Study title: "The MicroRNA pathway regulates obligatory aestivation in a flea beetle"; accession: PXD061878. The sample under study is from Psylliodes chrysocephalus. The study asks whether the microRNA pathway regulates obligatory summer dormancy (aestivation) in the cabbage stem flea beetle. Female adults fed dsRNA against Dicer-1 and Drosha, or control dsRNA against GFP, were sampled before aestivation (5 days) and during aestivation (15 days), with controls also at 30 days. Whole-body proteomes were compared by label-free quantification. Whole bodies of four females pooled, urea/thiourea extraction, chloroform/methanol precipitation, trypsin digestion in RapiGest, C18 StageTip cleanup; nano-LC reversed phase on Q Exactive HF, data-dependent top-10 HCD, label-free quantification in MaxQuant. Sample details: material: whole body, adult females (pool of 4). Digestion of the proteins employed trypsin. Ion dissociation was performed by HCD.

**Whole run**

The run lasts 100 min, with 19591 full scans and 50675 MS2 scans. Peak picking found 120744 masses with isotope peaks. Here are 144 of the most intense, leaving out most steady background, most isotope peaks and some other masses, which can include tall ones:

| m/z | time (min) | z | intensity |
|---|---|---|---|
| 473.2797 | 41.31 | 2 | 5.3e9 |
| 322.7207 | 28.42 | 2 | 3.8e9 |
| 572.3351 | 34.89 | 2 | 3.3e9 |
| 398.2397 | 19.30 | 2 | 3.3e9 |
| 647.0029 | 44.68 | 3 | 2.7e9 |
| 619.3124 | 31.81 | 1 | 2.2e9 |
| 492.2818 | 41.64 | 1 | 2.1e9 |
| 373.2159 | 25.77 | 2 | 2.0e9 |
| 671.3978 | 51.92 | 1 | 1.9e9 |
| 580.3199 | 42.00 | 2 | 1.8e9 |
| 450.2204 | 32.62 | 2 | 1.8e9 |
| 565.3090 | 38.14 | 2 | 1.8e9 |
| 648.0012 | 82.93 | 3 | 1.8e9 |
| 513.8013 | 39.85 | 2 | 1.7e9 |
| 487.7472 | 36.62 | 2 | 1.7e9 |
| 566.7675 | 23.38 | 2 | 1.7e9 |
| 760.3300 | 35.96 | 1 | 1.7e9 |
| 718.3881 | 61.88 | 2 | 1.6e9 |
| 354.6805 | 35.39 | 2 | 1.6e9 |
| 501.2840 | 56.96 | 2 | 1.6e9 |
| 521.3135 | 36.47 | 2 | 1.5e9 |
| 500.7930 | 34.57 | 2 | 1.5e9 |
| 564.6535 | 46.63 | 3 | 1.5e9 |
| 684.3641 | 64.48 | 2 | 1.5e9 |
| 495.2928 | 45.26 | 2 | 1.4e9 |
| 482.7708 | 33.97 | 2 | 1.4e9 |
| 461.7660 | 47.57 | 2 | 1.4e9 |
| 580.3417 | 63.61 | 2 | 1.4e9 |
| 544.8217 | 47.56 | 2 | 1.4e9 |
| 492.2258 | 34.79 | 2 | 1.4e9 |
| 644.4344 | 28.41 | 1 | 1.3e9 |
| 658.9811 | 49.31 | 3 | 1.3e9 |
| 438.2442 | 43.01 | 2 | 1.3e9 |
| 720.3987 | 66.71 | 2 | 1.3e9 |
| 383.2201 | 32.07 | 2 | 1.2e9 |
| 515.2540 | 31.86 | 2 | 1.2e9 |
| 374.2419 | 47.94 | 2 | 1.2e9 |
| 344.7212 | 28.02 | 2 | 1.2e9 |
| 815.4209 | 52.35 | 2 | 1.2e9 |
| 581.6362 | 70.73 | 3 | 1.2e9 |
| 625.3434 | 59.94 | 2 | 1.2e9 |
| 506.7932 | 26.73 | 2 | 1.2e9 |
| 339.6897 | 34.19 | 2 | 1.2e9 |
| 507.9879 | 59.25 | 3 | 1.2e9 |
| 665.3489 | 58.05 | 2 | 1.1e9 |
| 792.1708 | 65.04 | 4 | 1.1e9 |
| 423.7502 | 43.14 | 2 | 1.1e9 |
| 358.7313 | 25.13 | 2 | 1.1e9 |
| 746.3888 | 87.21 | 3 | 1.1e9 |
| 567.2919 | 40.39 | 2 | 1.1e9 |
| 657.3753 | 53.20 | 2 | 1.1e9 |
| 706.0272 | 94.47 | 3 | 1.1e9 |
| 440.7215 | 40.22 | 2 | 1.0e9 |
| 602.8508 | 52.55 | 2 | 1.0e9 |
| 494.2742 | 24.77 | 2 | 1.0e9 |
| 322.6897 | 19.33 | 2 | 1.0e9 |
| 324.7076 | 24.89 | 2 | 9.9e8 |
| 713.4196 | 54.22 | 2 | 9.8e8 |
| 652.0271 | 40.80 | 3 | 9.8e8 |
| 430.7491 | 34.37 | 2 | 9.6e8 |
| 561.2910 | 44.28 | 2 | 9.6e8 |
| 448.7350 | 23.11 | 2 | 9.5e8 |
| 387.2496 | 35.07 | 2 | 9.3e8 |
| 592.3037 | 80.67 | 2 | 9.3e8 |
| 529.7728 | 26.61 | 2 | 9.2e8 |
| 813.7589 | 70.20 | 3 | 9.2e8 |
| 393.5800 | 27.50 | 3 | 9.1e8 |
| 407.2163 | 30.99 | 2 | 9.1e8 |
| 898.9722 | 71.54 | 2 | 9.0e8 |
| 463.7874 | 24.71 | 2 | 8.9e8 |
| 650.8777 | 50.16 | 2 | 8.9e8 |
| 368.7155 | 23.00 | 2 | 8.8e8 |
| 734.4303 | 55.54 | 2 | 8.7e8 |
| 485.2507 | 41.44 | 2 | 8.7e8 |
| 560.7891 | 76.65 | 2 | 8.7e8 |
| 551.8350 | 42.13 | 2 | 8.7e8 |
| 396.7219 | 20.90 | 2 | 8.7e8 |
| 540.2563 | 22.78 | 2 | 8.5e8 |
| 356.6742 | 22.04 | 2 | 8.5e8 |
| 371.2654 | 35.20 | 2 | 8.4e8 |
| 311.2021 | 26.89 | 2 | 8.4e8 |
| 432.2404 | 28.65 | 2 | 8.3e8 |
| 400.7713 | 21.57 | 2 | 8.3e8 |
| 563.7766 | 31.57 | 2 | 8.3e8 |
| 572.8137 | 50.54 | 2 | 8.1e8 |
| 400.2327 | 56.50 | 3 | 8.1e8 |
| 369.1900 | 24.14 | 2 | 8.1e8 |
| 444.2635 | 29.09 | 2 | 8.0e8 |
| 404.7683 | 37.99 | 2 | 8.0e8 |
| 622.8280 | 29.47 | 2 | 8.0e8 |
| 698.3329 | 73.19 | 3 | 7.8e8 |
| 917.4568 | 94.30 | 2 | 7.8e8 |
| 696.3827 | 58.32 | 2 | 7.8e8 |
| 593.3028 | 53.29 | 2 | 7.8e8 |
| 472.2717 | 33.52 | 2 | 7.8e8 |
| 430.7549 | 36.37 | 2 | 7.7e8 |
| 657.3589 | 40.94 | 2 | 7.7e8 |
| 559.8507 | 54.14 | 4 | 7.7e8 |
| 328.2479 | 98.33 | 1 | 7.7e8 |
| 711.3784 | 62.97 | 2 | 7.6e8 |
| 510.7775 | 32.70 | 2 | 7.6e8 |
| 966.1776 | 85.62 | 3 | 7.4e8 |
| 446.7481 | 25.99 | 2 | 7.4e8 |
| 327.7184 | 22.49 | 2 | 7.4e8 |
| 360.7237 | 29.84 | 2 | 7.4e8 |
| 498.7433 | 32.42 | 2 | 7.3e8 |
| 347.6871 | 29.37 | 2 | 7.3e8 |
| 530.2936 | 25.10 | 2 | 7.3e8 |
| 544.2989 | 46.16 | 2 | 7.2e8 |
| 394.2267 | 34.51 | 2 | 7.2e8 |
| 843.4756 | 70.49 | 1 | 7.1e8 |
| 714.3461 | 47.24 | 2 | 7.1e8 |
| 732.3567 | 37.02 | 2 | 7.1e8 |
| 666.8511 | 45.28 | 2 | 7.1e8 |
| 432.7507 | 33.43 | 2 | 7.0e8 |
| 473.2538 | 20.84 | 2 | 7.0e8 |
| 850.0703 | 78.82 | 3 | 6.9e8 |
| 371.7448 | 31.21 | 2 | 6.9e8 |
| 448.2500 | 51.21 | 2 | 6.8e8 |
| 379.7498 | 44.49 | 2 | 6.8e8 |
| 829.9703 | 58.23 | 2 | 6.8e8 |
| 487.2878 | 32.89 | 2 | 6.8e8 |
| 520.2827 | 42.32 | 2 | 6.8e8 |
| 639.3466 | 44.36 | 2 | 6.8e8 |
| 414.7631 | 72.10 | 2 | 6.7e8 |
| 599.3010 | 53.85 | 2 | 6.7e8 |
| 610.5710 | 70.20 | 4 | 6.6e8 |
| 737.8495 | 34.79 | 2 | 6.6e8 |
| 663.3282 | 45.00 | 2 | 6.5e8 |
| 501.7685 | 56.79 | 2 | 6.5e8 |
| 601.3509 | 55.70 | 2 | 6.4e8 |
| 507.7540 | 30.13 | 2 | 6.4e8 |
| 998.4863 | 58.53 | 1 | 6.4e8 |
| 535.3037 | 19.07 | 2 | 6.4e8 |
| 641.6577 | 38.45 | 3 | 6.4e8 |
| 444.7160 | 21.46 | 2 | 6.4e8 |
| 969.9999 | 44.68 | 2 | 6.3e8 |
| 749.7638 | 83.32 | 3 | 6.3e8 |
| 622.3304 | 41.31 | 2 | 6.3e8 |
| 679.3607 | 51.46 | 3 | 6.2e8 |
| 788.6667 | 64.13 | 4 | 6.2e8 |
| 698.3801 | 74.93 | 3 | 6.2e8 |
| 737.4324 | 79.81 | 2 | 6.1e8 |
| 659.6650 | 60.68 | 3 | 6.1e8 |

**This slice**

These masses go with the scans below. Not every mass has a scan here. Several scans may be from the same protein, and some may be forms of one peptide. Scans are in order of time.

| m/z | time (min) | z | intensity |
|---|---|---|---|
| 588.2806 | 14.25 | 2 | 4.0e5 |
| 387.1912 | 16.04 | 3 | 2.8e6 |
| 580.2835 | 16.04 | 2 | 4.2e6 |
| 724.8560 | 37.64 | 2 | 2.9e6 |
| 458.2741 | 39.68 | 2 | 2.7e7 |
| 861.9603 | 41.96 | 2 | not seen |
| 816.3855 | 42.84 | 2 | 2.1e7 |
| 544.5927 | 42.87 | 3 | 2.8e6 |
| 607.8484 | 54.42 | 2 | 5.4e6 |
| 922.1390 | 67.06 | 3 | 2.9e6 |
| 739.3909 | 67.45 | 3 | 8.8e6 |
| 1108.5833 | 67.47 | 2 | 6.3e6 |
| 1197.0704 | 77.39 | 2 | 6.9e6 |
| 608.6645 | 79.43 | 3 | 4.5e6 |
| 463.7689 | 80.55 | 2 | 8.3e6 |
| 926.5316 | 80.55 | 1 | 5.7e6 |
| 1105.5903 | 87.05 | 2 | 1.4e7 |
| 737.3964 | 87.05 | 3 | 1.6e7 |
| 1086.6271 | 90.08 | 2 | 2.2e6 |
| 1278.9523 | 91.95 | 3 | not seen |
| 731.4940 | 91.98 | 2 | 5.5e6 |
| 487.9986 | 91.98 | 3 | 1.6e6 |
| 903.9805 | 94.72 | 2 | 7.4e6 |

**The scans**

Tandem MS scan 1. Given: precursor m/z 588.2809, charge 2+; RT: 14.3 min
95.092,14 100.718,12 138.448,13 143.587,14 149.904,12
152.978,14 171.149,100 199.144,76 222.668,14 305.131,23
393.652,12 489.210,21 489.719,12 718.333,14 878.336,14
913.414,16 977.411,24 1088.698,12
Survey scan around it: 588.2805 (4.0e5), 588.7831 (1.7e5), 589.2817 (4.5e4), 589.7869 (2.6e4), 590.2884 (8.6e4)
Proposed peptides:
1. VVVC(cam)M(ox)EHSAK 0.60
Protein: Succinyl-CoA:3-ketoacid-coenzyme A transferase (PSYICH_LOCUS3813, A0A9P0G913), if the peptide is right
Ion assignments: 171.15 -> a2, 199.14 -> b2, 489.21 -> y8++, 878.34 -> y7, 913.41 -> y8-CH4SO, 977.41 -> y8

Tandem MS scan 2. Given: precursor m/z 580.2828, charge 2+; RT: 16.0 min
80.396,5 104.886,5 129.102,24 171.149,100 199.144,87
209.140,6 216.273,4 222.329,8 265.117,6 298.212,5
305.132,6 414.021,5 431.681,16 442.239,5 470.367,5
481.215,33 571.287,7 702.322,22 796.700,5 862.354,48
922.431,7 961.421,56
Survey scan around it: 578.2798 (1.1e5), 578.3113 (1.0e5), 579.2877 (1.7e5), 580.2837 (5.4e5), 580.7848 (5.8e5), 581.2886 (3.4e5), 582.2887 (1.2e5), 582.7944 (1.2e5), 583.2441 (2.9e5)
Proposed peptides:
1. VVVC(cam)MEHSAK 0.99
Protein: Succinyl-CoA:3-ketoacid-coenzyme A transferase (PSYICH_LOCUS3813, A0A9P0G913)
Ion assignments: 129.10 -> y1-H2O, 171.15 -> a2, 199.14 -> b2, 298.21 -> b3, 431.68 -> y7++, 442.24 -> y4, 481.22 -> y8++, 571.29 -> y5, 702.32 -> y6, 862.35 -> y7, 961.42 -> y8

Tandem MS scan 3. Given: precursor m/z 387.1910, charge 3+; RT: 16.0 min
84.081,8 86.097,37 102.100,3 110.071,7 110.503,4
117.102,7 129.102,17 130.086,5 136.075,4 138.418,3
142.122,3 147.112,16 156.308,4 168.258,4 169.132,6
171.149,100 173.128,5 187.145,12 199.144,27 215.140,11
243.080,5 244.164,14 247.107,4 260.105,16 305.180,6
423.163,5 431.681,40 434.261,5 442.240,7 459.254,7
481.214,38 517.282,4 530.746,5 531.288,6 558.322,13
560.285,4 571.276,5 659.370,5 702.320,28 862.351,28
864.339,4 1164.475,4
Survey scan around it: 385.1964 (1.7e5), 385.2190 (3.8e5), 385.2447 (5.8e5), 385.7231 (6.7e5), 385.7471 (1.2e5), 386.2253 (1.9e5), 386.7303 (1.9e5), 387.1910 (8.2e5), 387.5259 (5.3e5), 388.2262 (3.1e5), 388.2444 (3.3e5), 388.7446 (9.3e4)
Same neutral mass as scan 2, in a different charge state and at about the same time. The peaks in common include scan 2's b2, y4, y5, y6, y7, y7++ and y8++.
Proposed peptides:
1. VVVC(cam)MEHSAK 0.99
Protein: Succinyl-CoA:3-ketoacid-coenzyme A transferase (PSYICH_LOCUS3813, A0A9P0G913)
Ion assignments: 84.08 -> immonium K-NH3, 110.07 -> immonium H, 129.10 -> y1-H2O, 130.09 -> y1-NH3, 147.11 -> y1, 171.15 -> a2, 199.14 -> b2, 260.11 -> int VC(cam), 305.18 -> y3, 423.16 -> y7-NH3++, 431.68 -> y7++, 442.24 -> y4, 481.21 -> y8++, 530.75 -> y9++, 571.28 -> y5, 702.32 -> y6, 862.35 -> y7

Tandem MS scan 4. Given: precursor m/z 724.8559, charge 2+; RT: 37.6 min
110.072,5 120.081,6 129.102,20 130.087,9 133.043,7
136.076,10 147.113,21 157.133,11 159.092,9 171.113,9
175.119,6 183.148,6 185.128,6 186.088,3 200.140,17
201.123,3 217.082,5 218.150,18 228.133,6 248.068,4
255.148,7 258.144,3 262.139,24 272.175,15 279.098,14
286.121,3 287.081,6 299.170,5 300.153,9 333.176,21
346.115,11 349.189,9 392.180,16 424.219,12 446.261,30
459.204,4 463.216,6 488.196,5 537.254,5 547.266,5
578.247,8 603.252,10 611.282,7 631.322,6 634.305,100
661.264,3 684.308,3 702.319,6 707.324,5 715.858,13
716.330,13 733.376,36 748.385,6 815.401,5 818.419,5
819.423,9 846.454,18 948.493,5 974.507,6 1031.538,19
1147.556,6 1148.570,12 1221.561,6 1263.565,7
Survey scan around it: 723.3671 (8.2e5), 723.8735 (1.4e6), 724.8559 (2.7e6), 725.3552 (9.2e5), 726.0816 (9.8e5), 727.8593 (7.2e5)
Proposed peptides:
1. IGSC(cam)GQIVPGMMAK 0.99
Protein: Firefly luciferase (PSYICH_LOCUS8292, A0A9P0CWL5)
Ion assignments: 129.10 -> y1-H2O, 130.09 -> y1-NH3, 133.04 -> immonium C(cam), 147.11 -> y1, 171.11 -> b2, 186.09 -> int GQ, 200.14 -> y2-H2O, 201.12 -> y2-NH3, 218.15 -> y2, 248.07 -> int SC(cam), 258.14 -> b3, 286.12 -> int PGM, 299.17 -> int GQI, 346.12 -> int C(cam)GQ, 349.19 -> y3, 459.20 -> int C(cam)GQI, 488.20 -> int PGMMA, 537.25 -> y5, 603.25 -> b6, 634.31 -> y6, 715.86 -> p-H2O++, 716.33 -> b7, 733.38 -> y7, 815.40 -> b8, 846.45 -> y8, 974.51 -> y9, 1031.54 -> y10

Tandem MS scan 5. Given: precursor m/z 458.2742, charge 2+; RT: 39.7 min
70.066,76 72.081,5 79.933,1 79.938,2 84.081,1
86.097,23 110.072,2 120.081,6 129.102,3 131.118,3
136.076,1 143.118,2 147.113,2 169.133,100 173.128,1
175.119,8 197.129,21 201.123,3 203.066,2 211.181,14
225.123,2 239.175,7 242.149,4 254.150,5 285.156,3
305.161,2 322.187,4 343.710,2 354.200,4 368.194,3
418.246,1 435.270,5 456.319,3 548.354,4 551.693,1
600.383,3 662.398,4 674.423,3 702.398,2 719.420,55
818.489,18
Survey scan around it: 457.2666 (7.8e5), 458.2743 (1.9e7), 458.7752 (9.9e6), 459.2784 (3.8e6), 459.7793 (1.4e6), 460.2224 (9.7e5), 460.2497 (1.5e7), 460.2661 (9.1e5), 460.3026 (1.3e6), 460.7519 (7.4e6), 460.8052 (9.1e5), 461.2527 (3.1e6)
Proposed peptides:
1. PVGNLLFR 0.99
Protein: Succinyl-CoA:3-ketoacid-coenzyme A transferase (PSYICH_LOCUS3813, A0A9P0G913)
Ion assignments: 70.07 -> immonium P, 72.08 -> immonium V, 86.10 -> immonium L/I, 120.08 -> immonium F, 169.13 -> a2, 175.12 -> y1, 197.13 -> b2, 254.15 -> b3, 285.16 -> int GNL, 305.16 -> y2-NH3, 322.19 -> y2, 368.19 -> b4, 418.25 -> y3-NH3, 435.27 -> y3, 548.35 -> y4, 662.40 -> y5, 702.40 -> y6-NH3, 719.42 -> y6, 818.49 -> y7

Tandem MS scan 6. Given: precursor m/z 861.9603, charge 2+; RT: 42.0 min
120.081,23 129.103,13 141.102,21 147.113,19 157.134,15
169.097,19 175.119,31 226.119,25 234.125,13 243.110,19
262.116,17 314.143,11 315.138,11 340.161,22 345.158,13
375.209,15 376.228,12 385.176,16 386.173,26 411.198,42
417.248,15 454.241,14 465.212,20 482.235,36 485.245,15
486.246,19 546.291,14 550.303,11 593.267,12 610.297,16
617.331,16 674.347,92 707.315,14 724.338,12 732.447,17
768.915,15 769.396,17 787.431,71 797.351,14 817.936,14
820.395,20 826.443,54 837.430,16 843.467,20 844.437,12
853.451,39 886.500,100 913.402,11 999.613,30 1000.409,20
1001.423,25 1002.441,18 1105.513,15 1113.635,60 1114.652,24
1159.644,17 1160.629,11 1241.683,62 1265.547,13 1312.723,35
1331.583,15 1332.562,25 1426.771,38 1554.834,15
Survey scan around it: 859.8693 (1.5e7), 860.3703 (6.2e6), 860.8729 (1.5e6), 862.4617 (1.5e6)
Proposed peptides:
1. APQNAQNIVIGAELER 0.99
Protein: Firefly luciferase (PSYICH_LOCUS8292, A0A9P0CWL5)
Ion assignments: 141.10 -> a2, 169.10 -> b2, 175.12 -> y1, 226.12 -> int PQ, 243.11 -> int QN, 340.16 -> int PQN, 411.20 -> b4, 417.25 -> y3, 454.24 -> a5, 465.21 -> b5-NH3, 482.24 -> b5, 546.29 -> y4, 593.27 -> b6-NH3, 610.30 -> b6, 617.33 -> y5, 674.35 -> y6, 707.32 -> b7-NH3, 724.34 -> b7, 768.92 -> y14-H2O++, 769.40 -> y14-NH3++, 787.43 -> y7, 817.94 -> y15-NH3++, 820.40 -> b8-NH3, 826.44 -> y15++, 837.43 -> b8, 853.45 -> p-NH3++, 886.50 -> y8, 1113.64 -> y10, 1241.68 -> y11, 1312.72 -> y12, 1426.77 -> y13, 1554.83 -> y14

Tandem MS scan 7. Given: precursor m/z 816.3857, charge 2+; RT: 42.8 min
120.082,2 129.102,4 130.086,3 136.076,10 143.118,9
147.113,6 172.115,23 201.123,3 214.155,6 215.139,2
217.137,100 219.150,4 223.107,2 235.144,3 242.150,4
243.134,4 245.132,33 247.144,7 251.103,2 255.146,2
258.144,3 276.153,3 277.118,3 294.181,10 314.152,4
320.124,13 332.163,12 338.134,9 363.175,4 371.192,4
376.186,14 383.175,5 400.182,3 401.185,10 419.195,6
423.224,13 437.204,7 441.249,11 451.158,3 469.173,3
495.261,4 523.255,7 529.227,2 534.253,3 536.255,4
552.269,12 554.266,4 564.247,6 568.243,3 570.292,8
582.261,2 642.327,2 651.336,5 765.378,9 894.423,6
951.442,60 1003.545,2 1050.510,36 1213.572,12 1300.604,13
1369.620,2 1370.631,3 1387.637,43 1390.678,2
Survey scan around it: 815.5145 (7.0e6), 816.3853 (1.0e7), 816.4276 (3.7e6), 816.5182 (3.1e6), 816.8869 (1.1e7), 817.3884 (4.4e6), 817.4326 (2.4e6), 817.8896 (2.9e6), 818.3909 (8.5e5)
Proposed peptides:
1. MISSYVGENVEFEK 0.99
Protein: Succinyl-CoA:3-ketoacid-coenzyme A transferase (PSYICH_LOCUS3813, A0A9P0G913)
Ion assignments: 120.08 -> immonium F, 129.10 -> y1-H2O, 130.09 -> y1-NH3, 136.08 -> immonium Y, 147.11 -> y1, 201.12 -> int IS, 217.14 -> a2, 223.11 -> int SY-CO, 245.13 -> b2, 251.10 -> int SY, 258.14 -> y2-H2O, 276.15 -> y2, 277.12 -> int EF, 314.15 -> b3-H2O, 320.12 -> int SSY-H2O, 332.16 -> b3, 338.13 -> int SSY, 376.19 -> int VEF, 400.18 -> int VGEN, 401.19 -> b4-H2O, 419.20 -> b4, 423.22 -> y3, 437.20 -> int SSYV, 534.25 -> y4-H2O, 552.27 -> y4, 554.27 -> a5, 564.25 -> b5-H2O, 582.26 -> b5, 651.34 -> y5, 765.38 -> y6, 894.42 -> y7, 951.44 -> y8, 1050.51 -> y9, 1213.57 -> y10, 1300.60 -> y11, 1369.62 -> y12-H2O, 1370.63 -> y12-H2O iso1, 1387.64 -> y12

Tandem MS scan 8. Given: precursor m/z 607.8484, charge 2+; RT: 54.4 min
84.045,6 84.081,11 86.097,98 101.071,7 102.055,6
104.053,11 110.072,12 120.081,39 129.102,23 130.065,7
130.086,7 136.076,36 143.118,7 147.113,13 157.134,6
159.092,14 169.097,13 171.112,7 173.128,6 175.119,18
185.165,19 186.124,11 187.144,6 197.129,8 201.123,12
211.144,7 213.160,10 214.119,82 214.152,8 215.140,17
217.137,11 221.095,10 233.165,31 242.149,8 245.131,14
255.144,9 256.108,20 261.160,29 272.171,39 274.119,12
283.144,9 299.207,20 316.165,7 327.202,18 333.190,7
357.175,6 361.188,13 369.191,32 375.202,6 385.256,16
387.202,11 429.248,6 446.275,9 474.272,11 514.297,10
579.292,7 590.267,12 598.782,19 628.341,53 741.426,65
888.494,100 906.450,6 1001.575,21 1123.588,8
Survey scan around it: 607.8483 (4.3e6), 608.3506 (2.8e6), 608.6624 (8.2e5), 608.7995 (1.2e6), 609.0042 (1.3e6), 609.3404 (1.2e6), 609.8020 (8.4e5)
Proposed peptides:
1. GGVIFINEIPR 0.65
2. GGVIFLNEIPR 0.30
Leucine and isoleucine cannot be told apart here.
Protein: Firefly luciferase (PSYICH_LOCUS8292, A0A9P0CWL5)
Ion assignments (top candidate): 84.05 -> immonium E-H2O, 86.10 -> immonium L/I, 102.06 -> immonium E, 120.08 -> immonium F, 175.12 -> y1, 185.17 -> int VI-CO, 186.12 -> a3, 211.14 -> int IP, 213.16 -> int VI, 214.12 -> b3, 233.17 -> int IF-CO, 255.14 -> y2-NH3, 261.16 -> int IF, 272.17 -> y2, 299.21 -> a4, 327.20 -> b4, 357.18 -> int INE, 375.20 -> int FIN, 385.26 -> y3, 446.28 -> a5, 474.27 -> b5, 514.30 -> y4, 628.34 -> y5, 741.43 -> y6, 888.49 -> y7, 1001.58 -> y8

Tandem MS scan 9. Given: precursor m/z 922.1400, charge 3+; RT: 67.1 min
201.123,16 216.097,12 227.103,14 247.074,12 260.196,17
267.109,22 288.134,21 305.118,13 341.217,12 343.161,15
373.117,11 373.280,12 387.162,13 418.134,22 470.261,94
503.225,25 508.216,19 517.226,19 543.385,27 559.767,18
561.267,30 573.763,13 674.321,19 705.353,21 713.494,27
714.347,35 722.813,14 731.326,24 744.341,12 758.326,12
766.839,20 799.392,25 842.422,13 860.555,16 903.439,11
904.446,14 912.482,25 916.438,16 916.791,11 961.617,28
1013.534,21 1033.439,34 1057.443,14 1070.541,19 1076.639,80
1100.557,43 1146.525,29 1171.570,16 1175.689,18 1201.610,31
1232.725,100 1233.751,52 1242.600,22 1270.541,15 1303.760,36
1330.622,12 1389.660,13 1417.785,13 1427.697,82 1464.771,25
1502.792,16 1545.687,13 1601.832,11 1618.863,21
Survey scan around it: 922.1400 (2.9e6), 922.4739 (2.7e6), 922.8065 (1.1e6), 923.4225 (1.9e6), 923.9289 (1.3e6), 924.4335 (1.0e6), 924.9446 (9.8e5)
Proposed peptides:
1. HEC(cam)KDYTVISNNAGVDTFGLGLLLK 0.99
Protein: Succinyl-CoA:3-ketoacid-coenzyme A transferase (PSYICH_LOCUS3813, A0A9P0G913)
Ion assignments: 260.20 -> y2, 267.11 -> b2, 341.22 -> int GLGL, 343.16 -> int AGVD, 373.28 -> y3, 387.16 -> int SNNA, 508.22 -> b8-H2O++, 517.23 -> b8++, 543.39 -> y5, 573.76 -> b9++, 713.49 -> y7, 722.81 -> b12-NH3++, 731.33 -> b12++, 758.33 -> b13-NH3++, 766.84 -> b13++, 860.56 -> y8, 961.62 -> y9, 1033.44 -> b8, 1076.64 -> y10, 1146.53 -> b9, 1175.69 -> y11, 1232.73 -> y12, 1303.76 -> y13, 1417.79 -> y14, 1601.83 -> y16-NH3, 1618.86 -> y16

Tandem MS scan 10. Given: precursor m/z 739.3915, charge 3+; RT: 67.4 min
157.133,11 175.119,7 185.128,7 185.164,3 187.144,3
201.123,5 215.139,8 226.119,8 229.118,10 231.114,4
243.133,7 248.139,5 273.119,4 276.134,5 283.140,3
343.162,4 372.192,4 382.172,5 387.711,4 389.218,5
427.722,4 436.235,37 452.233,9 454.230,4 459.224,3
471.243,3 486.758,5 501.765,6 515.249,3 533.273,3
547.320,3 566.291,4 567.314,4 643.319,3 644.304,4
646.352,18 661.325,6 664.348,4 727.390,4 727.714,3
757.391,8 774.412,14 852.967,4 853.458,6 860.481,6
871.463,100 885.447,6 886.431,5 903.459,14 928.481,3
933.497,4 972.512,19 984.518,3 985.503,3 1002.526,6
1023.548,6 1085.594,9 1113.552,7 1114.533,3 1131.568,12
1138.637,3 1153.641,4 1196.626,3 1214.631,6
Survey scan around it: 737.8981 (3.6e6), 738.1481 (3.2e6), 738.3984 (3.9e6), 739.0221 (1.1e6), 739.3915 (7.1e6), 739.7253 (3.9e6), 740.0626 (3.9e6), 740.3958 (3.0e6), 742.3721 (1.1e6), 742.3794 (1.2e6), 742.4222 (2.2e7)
Proposed peptides:
1. QFLSGQLEVELTPQGTLAER 0.99
Protein: Succinyl-CoA:3-ketoacid-coenzyme A transferase (PSYICH_LOCUS3813, A0A9P0G913)
Ion assignments: 157.13 -> int LA-CO, 175.12 -> y1, 185.13 -> int LA, 187.14 -> int LT-CO, 201.12 -> int LS, 215.14 -> int LT, 226.12 -> int PQ, 229.12 -> int EV, 243.13 -> int LE, 248.14 -> a2, 273.12 -> int SGQ, 276.13 -> b2, 283.14 -> int PQG, 372.19 -> b3-NH3, 387.71 -> y7++, 389.22 -> b3, 427.72 -> y8-NH3++, 436.24 -> y8++, 459.22 -> b4-NH3, 471.24 -> int LEVE, 486.76 -> y9++, 533.27 -> b5, 643.32 -> b6-H2O, 644.30 -> b6-NH3, 646.35 -> y6, 661.33 -> b6, 757.39 -> b7-NH3, 774.41 -> b7, 853.46 -> y8-H2O, 871.46 -> y8, 885.45 -> b8-H2O, 886.43 -> b8-NH3, 903.46 -> b8, 972.51 -> y9, 984.52 -> b9-H2O, 985.50 -> b9-NH3, 1002.53 -> b9, 1085.59 -> y10, 1113.55 -> b10-H2O, 1114.53 -> b10-NH3, 1131.57 -> b10, 1196.63 -> y11-H2O, 1214.63 -> y11

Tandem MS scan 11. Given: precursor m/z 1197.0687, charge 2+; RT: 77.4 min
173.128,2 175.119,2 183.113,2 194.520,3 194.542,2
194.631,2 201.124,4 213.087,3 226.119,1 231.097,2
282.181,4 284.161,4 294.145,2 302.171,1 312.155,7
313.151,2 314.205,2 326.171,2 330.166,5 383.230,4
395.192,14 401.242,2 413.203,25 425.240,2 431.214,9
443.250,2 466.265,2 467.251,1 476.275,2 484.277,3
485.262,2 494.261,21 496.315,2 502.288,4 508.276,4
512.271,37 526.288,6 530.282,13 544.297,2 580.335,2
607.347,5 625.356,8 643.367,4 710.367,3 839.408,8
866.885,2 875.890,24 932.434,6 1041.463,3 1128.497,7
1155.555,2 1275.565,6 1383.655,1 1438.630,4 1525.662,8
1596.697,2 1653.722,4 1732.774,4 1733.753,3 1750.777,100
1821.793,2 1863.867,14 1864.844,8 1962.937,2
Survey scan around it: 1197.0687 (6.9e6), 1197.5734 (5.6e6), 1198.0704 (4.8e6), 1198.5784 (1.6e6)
Proposed peptides:
1. ETVTVIPGASYFSSDESFGMIR 0.99
Protein: Succinyl-CoA:3-ketoacid-coenzyme A transferase (PSYICH_LOCUS3813, A0A9P0G913)
Ion assignments: 173.13 -> int TV-CO, 175.12 -> y1, 183.11 -> int TV-H2O, 201.12 -> int TV, 213.09 -> b2-H2O, 226.12 -> int PGA, 231.10 -> b2, 302.17 -> a3, 312.16 -> b3-H2O, 313.15 -> int PGAS, 314.21 -> int TVI, 330.17 -> b3, 401.24 -> int TVTV, 413.20 -> b4-H2O, 431.21 -> b4, 502.29 -> a5, 512.27 -> b5-H2O, 530.28 -> b5, 625.36 -> b6-H2O, 643.37 -> b6, 710.37 -> y6, 839.41 -> y7, 866.89 -> y16-H2O++, 875.89 -> y16++, 932.43 -> y17++, 1041.46 -> y9, 1128.50 -> y10, 1275.57 -> y11, 1438.63 -> y12, 1525.66 -> y13, 1596.70 -> y14, 1653.72 -> y15, 1732.77 -> y16-H2O, 1733.75 -> y16-NH3, 1750.78 -> y16, 1863.87 -> y17, 1962.94 -> y18

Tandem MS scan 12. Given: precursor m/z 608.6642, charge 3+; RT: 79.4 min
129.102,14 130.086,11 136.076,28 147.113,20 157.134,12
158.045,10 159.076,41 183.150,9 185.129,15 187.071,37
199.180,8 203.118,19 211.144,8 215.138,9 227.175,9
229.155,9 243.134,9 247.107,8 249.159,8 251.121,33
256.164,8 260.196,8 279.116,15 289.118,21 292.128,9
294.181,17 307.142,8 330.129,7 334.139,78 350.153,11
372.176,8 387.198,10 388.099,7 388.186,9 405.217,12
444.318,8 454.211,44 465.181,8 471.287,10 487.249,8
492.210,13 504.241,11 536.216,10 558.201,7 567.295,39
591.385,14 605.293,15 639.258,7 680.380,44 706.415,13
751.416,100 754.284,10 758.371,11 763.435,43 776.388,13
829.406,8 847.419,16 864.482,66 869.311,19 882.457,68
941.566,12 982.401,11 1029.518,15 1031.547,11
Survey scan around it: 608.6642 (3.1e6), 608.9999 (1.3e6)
Proposed peptides:
1. QYILEEAITGDFALIK 0.99
Protein: Succinyl-CoA:3-ketoacid-coenzyme A transferase (PSYICH_LOCUS3813, A0A9P0G913)
Ion assignments: 129.10 -> y1-H2O, 130.09 -> y1-NH3, 136.08 -> immonium Y, 147.11 -> y1, 260.20 -> y2, 292.13 -> b2, 330.13 -> int EEA, 334.14 -> int DFA, 372.18 -> int LEE, 387.20 -> b3-H2O, 388.19 -> b3-NH3, 405.22 -> b3, 444.32 -> y4, 591.39 -> y5, 706.42 -> y6, 758.37 -> b6-H2O, 763.44 -> y7, 776.39 -> b6, 829.41 -> b7-H2O, 847.42 -> b7, 864.48 -> y8

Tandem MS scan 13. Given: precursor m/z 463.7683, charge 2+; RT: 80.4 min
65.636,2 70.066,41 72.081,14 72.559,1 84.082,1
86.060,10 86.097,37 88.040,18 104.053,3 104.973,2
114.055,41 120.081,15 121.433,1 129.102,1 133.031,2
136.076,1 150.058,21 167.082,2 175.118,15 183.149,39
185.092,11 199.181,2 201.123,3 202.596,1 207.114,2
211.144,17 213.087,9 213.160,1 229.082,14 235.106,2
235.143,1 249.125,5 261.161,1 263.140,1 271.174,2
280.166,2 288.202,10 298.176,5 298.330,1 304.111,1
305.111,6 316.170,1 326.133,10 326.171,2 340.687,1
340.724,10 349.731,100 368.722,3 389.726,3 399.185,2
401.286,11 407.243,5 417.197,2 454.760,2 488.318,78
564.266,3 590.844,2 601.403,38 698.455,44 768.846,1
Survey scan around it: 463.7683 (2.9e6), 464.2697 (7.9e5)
Proposed peptides:
1. (ac)-ADPLSLLR 0.99
Protein: Parafibromin (PSYICH_LOCUS9821, A0A9P0CZU3)
Ion assignments: 70.07 -> immonium P, 86.06 -> a1, 86.10 -> immonium L/I, 88.04 -> immonium D, 114.06 -> b1, 175.12 -> y1, 183.15 -> int PL-CO, 185.09 -> int DP-CO, 201.12 -> int LS, 211.14 -> int PL, 213.09 -> int DP, 229.08 -> b2, 271.17 -> y2-NH3, 280.17 -> int PLS-H2O, 288.20 -> y2, 298.18 -> int PLS, 326.13 -> b3, 326.17 -> int DPL, 340.72 -> y6-H2O++, 349.73 -> y6++, 401.29 -> y3, 407.24 -> y7++, 454.76 -> p-H2O++, 488.32 -> y4, 601.40 -> y5, 698.46 -> y6

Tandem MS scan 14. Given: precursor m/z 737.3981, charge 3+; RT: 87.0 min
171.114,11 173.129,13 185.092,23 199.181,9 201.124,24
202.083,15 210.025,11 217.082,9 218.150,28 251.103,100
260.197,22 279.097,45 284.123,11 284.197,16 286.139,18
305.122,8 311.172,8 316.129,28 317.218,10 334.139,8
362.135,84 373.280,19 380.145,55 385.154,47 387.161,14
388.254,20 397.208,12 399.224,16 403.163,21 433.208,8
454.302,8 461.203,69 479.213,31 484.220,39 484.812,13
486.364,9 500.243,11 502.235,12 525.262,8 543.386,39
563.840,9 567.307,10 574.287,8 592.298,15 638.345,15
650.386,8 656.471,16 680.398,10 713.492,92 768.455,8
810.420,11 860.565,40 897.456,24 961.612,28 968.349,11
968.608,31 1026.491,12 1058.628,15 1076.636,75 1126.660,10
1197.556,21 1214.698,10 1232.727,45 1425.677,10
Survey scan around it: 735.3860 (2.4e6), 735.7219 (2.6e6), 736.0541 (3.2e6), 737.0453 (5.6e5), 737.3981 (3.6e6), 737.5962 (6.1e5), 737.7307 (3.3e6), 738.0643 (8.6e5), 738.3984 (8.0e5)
Relative to scan 9, this peptide measures about 554.23 Da lighter. Recurring here: scan 9's y2, y3, y5, y7, y8, y9, y10 and y12. Shifted by that mass: that scan's b8 to 479.21 (b4 here), b9 to 592.30 (b5 here).
Proposed peptides:
1. DYTVISNNAGVDTFGLGLLLK 0.99
Protein: Succinyl-CoA:3-ketoacid-coenzyme A transferase (PSYICH_LOCUS3813, A0A9P0G913)
Ion assignments: 171.11 -> int GL, 173.13 -> int TV-CO, 201.12 -> int TV, 202.08 -> int SN, 217.08 -> int DT, 251.10 -> a2, 260.20 -> y2, 279.10 -> b2, 284.20 -> int LGL, 362.14 -> b3-H2O, 373.28 -> y3, 380.15 -> b3, 387.16 -> int SNNA, 461.20 -> b4-H2O, 479.21 -> b4, 486.36 -> y4, 543.39 -> y5, 574.29 -> b5-H2O, 592.30 -> b5, 656.47 -> y6, 713.49 -> y7, 860.57 -> y8, 961.61 -> y9, 1058.63 -> y10-H2O, 1076.64 -> y10, 1232.73 -> y12

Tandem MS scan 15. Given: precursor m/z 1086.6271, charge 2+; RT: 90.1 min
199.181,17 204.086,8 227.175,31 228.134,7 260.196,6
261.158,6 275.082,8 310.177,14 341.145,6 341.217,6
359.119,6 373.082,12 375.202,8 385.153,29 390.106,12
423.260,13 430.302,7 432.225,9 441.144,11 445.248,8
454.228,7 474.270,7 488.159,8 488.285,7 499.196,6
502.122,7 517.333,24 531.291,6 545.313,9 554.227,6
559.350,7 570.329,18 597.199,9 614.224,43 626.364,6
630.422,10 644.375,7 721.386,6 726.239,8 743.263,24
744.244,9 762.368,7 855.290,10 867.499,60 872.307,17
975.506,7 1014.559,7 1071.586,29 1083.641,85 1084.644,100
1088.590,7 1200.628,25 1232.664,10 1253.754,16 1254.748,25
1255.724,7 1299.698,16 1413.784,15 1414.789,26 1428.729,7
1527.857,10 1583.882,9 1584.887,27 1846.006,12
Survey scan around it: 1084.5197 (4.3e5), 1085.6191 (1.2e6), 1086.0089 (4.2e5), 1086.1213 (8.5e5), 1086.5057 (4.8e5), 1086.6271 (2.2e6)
Proposed peptides:
1. LLVGGFGLC(cam)GIPENLISGLLK with an M+2 precursor 0.99
Protein: Succinyl-CoA:3-ketoacid-coenzyme A transferase (PSYICH_LOCUS3813, A0A9P0G913)
Ion assignments: 199.18 -> a2, 227.18 -> b2, 260.20 -> y2, 341.15 -> int PEN, 341.22 -> int NLI, 375.20 -> int GFGL, 430.30 -> y4, 454.23 -> int IPEN, 517.33 -> y5, 626.36 -> b7-H2O, 630.42 -> y6, 644.38 -> b7, 1083.64 -> y10, 1084.64 -> y10 iso1, 1253.75 -> y12, 1254.75 -> y12 iso1, 1413.78 -> y13, 1414.79 -> y13 iso1, 1583.88 -> y15, 1584.89 -> y15 iso1

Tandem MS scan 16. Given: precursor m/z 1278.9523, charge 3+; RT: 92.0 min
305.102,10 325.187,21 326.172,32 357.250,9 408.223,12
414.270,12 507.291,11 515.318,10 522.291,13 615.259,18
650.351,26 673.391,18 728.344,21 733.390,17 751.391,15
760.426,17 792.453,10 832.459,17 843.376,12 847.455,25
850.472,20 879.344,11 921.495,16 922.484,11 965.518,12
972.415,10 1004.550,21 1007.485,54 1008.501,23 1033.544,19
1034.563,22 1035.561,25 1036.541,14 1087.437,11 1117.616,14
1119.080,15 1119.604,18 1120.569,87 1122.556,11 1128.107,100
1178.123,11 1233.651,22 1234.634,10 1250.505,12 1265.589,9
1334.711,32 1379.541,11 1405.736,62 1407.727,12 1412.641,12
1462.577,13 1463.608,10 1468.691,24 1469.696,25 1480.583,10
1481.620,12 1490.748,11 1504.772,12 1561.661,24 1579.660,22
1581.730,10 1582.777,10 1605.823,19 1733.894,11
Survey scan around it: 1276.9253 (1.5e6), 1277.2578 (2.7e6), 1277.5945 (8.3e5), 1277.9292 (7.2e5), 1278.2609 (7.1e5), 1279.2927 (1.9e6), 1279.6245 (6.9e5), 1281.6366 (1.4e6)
Proposed peptides:
1. GAEVEEIDEDYETVPLDPVQTVATILC(cam)SSGTTGLPK with an M+1 precursor 0.99
Protein: Firefly luciferase (PSYICH_LOCUS8292, A0A9P0CWL5)
Ion assignments: 325.19 -> int PVQ, 326.17 -> int PLD, 357.25 -> y3, 414.27 -> y4, 515.32 -> y5, 522.29 -> int PLDPV, 615.26 -> b6, 650.35 -> int PLDPVQ, 673.39 -> y7, 728.34 -> b7, 760.43 -> y8, 843.38 -> b8, 847.46 -> y9, 965.52 -> y19++, 972.42 -> b9, 1007.49 -> y10, 1087.44 -> b10, 1119.08 -> y22-H2O++, 1119.60 -> y22-NH3++, 1120.57 -> y11, 1128.11 -> y22++, 1233.65 -> y12, 1250.51 -> b11, 1334.71 -> y13, 1379.54 -> b12, 1405.74 -> y14, 1462.58 -> b13-H2O, 1480.58 -> b13, 1561.66 -> b14-H2O, 1579.66 -> b14, 1605.82 -> y16, 1733.89 -> y17

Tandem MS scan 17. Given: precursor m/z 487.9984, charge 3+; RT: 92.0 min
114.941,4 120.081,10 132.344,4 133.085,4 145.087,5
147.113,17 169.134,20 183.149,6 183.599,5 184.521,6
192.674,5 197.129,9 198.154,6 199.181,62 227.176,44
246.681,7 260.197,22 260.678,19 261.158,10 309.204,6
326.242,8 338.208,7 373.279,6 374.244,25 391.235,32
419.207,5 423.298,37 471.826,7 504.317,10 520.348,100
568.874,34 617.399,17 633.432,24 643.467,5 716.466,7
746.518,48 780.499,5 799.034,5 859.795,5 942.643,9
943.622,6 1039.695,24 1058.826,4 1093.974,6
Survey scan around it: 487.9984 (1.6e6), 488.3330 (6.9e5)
Proposed peptides:
1. LIVPPPVLLFLLK 0.99
Protein: Firefly luciferase (PSYICH_LOCUS8292, A0A9P0CWL5)
Ion assignments: 120.08 -> immonium F, 147.11 -> y1, 169.13 -> int VP-CO, 197.13 -> int VP, 199.18 -> a2, 227.18 -> b2, 260.20 -> y2, 260.68 -> y4++, 261.16 -> int LF, 326.24 -> b3, 373.28 -> y3, 374.24 -> int LLF, 391.24 -> int VPPP, 423.30 -> b4, 471.83 -> y8++, 504.32 -> int PPPVL, 520.35 -> b5, 568.87 -> y10++, 617.40 -> b6, 633.43 -> y5, 716.47 -> b7, 746.52 -> y6, 942.64 -> b9, 1039.70 -> y9

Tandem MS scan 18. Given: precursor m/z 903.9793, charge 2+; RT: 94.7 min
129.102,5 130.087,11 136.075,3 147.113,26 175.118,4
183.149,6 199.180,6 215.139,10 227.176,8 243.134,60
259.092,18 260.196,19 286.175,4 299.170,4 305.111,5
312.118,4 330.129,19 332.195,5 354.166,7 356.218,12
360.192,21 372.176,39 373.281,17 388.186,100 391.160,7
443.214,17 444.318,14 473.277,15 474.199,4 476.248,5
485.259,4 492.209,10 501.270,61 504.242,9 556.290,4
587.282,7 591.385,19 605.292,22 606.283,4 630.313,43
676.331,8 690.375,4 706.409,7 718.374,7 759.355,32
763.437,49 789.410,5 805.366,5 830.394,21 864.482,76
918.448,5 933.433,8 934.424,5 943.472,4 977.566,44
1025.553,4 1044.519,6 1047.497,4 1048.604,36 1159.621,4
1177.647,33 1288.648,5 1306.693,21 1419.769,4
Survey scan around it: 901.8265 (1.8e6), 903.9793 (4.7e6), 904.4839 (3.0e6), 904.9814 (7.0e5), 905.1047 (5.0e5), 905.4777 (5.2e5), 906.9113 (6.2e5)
Against scan 12, this peptide measures about 17.03 Da lighter. Recurring here: that scan's y1, y2, y4, y5, y6, y7 and y8. Moved by the same mass: that scan's b3 to 388.19, b6 to 759.36, b7 to 830.39.
Proposed peptides:
1. (pyro)-QYILEEAITGDFALIK 0.99
Protein: Succinyl-CoA:3-ketoacid-coenzyme A transferase (PSYICH_LOCUS3813, A0A9P0G913)
Ion assignments: 129.10 -> y1-H2O, 130.09 -> y1-NH3, 136.08 -> immonium Y, 147.11 -> y1, 199.18 -> int IL-CO, 215.14 -> int IT, 227.18 -> int IL, 243.13 -> int LE, 259.09 -> int EE, 260.20 -> y2, 286.18 -> int AIT, 312.12 -> int EEA-H2O, 330.13 -> int EEA, 332.20 -> int FAL, 354.17 -> int LEE-H2O, 356.22 -> int ILE, 360.19 -> a3, 372.18 -> int LEE, 373.28 -> y3, 388.19 -> b3, 391.16 -> int GDFA, 443.21 -> int LEEA, 444.32 -> y4, 473.28 -> a4, 485.26 -> int ILEE, 501.27 -> b4, 591.39 -> y5, 630.31 -> b5, 706.41 -> y6, 759.36 -> b6, 763.44 -> y7, 830.39 -> b7, 864.48 -> y8, 943.47 -> b8, 977.57 -> y9, 1044.52 -> b9, 1048.60 -> y10, 1177.65 -> y11, 1306.69 -> y12, 1419.77 -> y13

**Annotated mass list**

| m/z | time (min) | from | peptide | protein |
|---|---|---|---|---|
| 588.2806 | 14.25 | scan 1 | VVVC(cam)M(ox)EHSAK (uncertain) | Succinyl-CoA:3-ketoacid-coenzyme A transferase (A0A9P0G913), if the peptide is right |
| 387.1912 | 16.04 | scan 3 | VVVC(cam)MEHSAK | Succinyl-CoA:3-ketoacid-coenzyme A transferase (A0A9P0G913) |
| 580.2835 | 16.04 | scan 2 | VVVC(cam)MEHSAK | Succinyl-CoA:3-ketoacid-coenzyme A transferase (A0A9P0G913) |
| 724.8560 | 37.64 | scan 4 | IGSC(cam)GQIVPGMMAK | Firefly luciferase (A0A9P0CWL5) |
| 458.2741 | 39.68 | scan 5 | PVGNLLFR | Succinyl-CoA:3-ketoacid-coenzyme A transferase (A0A9P0G913) |
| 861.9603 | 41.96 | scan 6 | APQNAQNIVIGAELER | Firefly luciferase (A0A9P0CWL5) |
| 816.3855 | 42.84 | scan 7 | MISSYVGENVEFEK | Succinyl-CoA:3-ketoacid-coenzyme A transferase (A0A9P0G913) |
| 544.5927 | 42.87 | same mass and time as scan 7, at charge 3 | MISSYVGENVEFEK | Succinyl-CoA:3-ketoacid-coenzyme A transferase (A0A9P0G913) |
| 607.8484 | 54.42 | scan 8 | GGVIFINEIPR (I or L uncertain) | Firefly luciferase (A0A9P0CWL5) |
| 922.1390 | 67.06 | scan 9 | HEC(cam)KDYTVISNNAGVDTFGLGLLLK | Succinyl-CoA:3-ketoacid-coenzyme A transferase (A0A9P0G913) |
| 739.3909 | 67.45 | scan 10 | QFLSGQLEVELTPQGTLAER | Succinyl-CoA:3-ketoacid-coenzyme A transferase (A0A9P0G913) |
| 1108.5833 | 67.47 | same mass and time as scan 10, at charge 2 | QFLSGQLEVELTPQGTLAER | Succinyl-CoA:3-ketoacid-coenzyme A transferase (A0A9P0G913) |
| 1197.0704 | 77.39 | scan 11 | ETVTVIPGASYFSSDESFGMIR | Succinyl-CoA:3-ketoacid-coenzyme A transferase (A0A9P0G913) |
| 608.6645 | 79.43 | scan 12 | QYILEEAITGDFALIK | Succinyl-CoA:3-ketoacid-coenzyme A transferase (A0A9P0G913) |
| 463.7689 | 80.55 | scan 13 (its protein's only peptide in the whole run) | (ac)-ADPLSLLR | Parafibromin (A0A9P0CZU3) (rests on one peptide) |
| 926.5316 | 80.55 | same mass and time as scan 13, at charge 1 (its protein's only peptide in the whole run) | (ac)-ADPLSLLR | Parafibromin (A0A9P0CZU3) (rests on one peptide) |
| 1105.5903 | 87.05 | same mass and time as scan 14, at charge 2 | DYTVISNNAGVDTFGLGLLLK | Succinyl-CoA:3-ketoacid-coenzyme A transferase (A0A9P0G913) |
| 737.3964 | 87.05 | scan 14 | DYTVISNNAGVDTFGLGLLLK | Succinyl-CoA:3-ketoacid-coenzyme A transferase (A0A9P0G913) |
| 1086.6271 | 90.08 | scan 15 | LLVGGFGLC(cam)GIPENLISGLLK with an M+2 precursor | Succinyl-CoA:3-ketoacid-coenzyme A transferase (A0A9P0G913) |
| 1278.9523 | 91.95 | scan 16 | GAEVEEIDEDYETVPLDPVQTVATILC(cam)SSGTTGLPK with an M+1 precursor | Firefly luciferase (A0A9P0CWL5) |
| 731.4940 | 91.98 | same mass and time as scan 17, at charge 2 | LIVPPPVLLFLLK | Firefly luciferase (A0A9P0CWL5) |
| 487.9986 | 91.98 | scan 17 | LIVPPPVLLFLLK | Firefly luciferase (A0A9P0CWL5) |
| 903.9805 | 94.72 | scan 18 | (pyro)-QYILEEAITGDFALIK | Succinyl-CoA:3-ketoacid-coenzyme A transferase (A0A9P0G913) |

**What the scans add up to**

- Scans 2, 3, 5, 7, 9, 10, 11, 12, 14, 15 and 18: 9 peptides of Succinyl-CoA:3-ketoacid-coenzyme A transferase (PSYICH_LOCUS3813, A0A9P0G913). These scans cover residues 62-107, 114-147, 199-214, 220-227, 374-395 and 442-451 of its 527 residues. Scan 1 may belong here too.
- Scans 4, 6, 8, 16 and 17: 5 peptides of Firefly luciferase (PSYICH_LOCUS8292, A0A9P0CWL5). These scans cover residues 2-17, 169-204, 285-297, 359-372 and 513-523 of its 545 residues.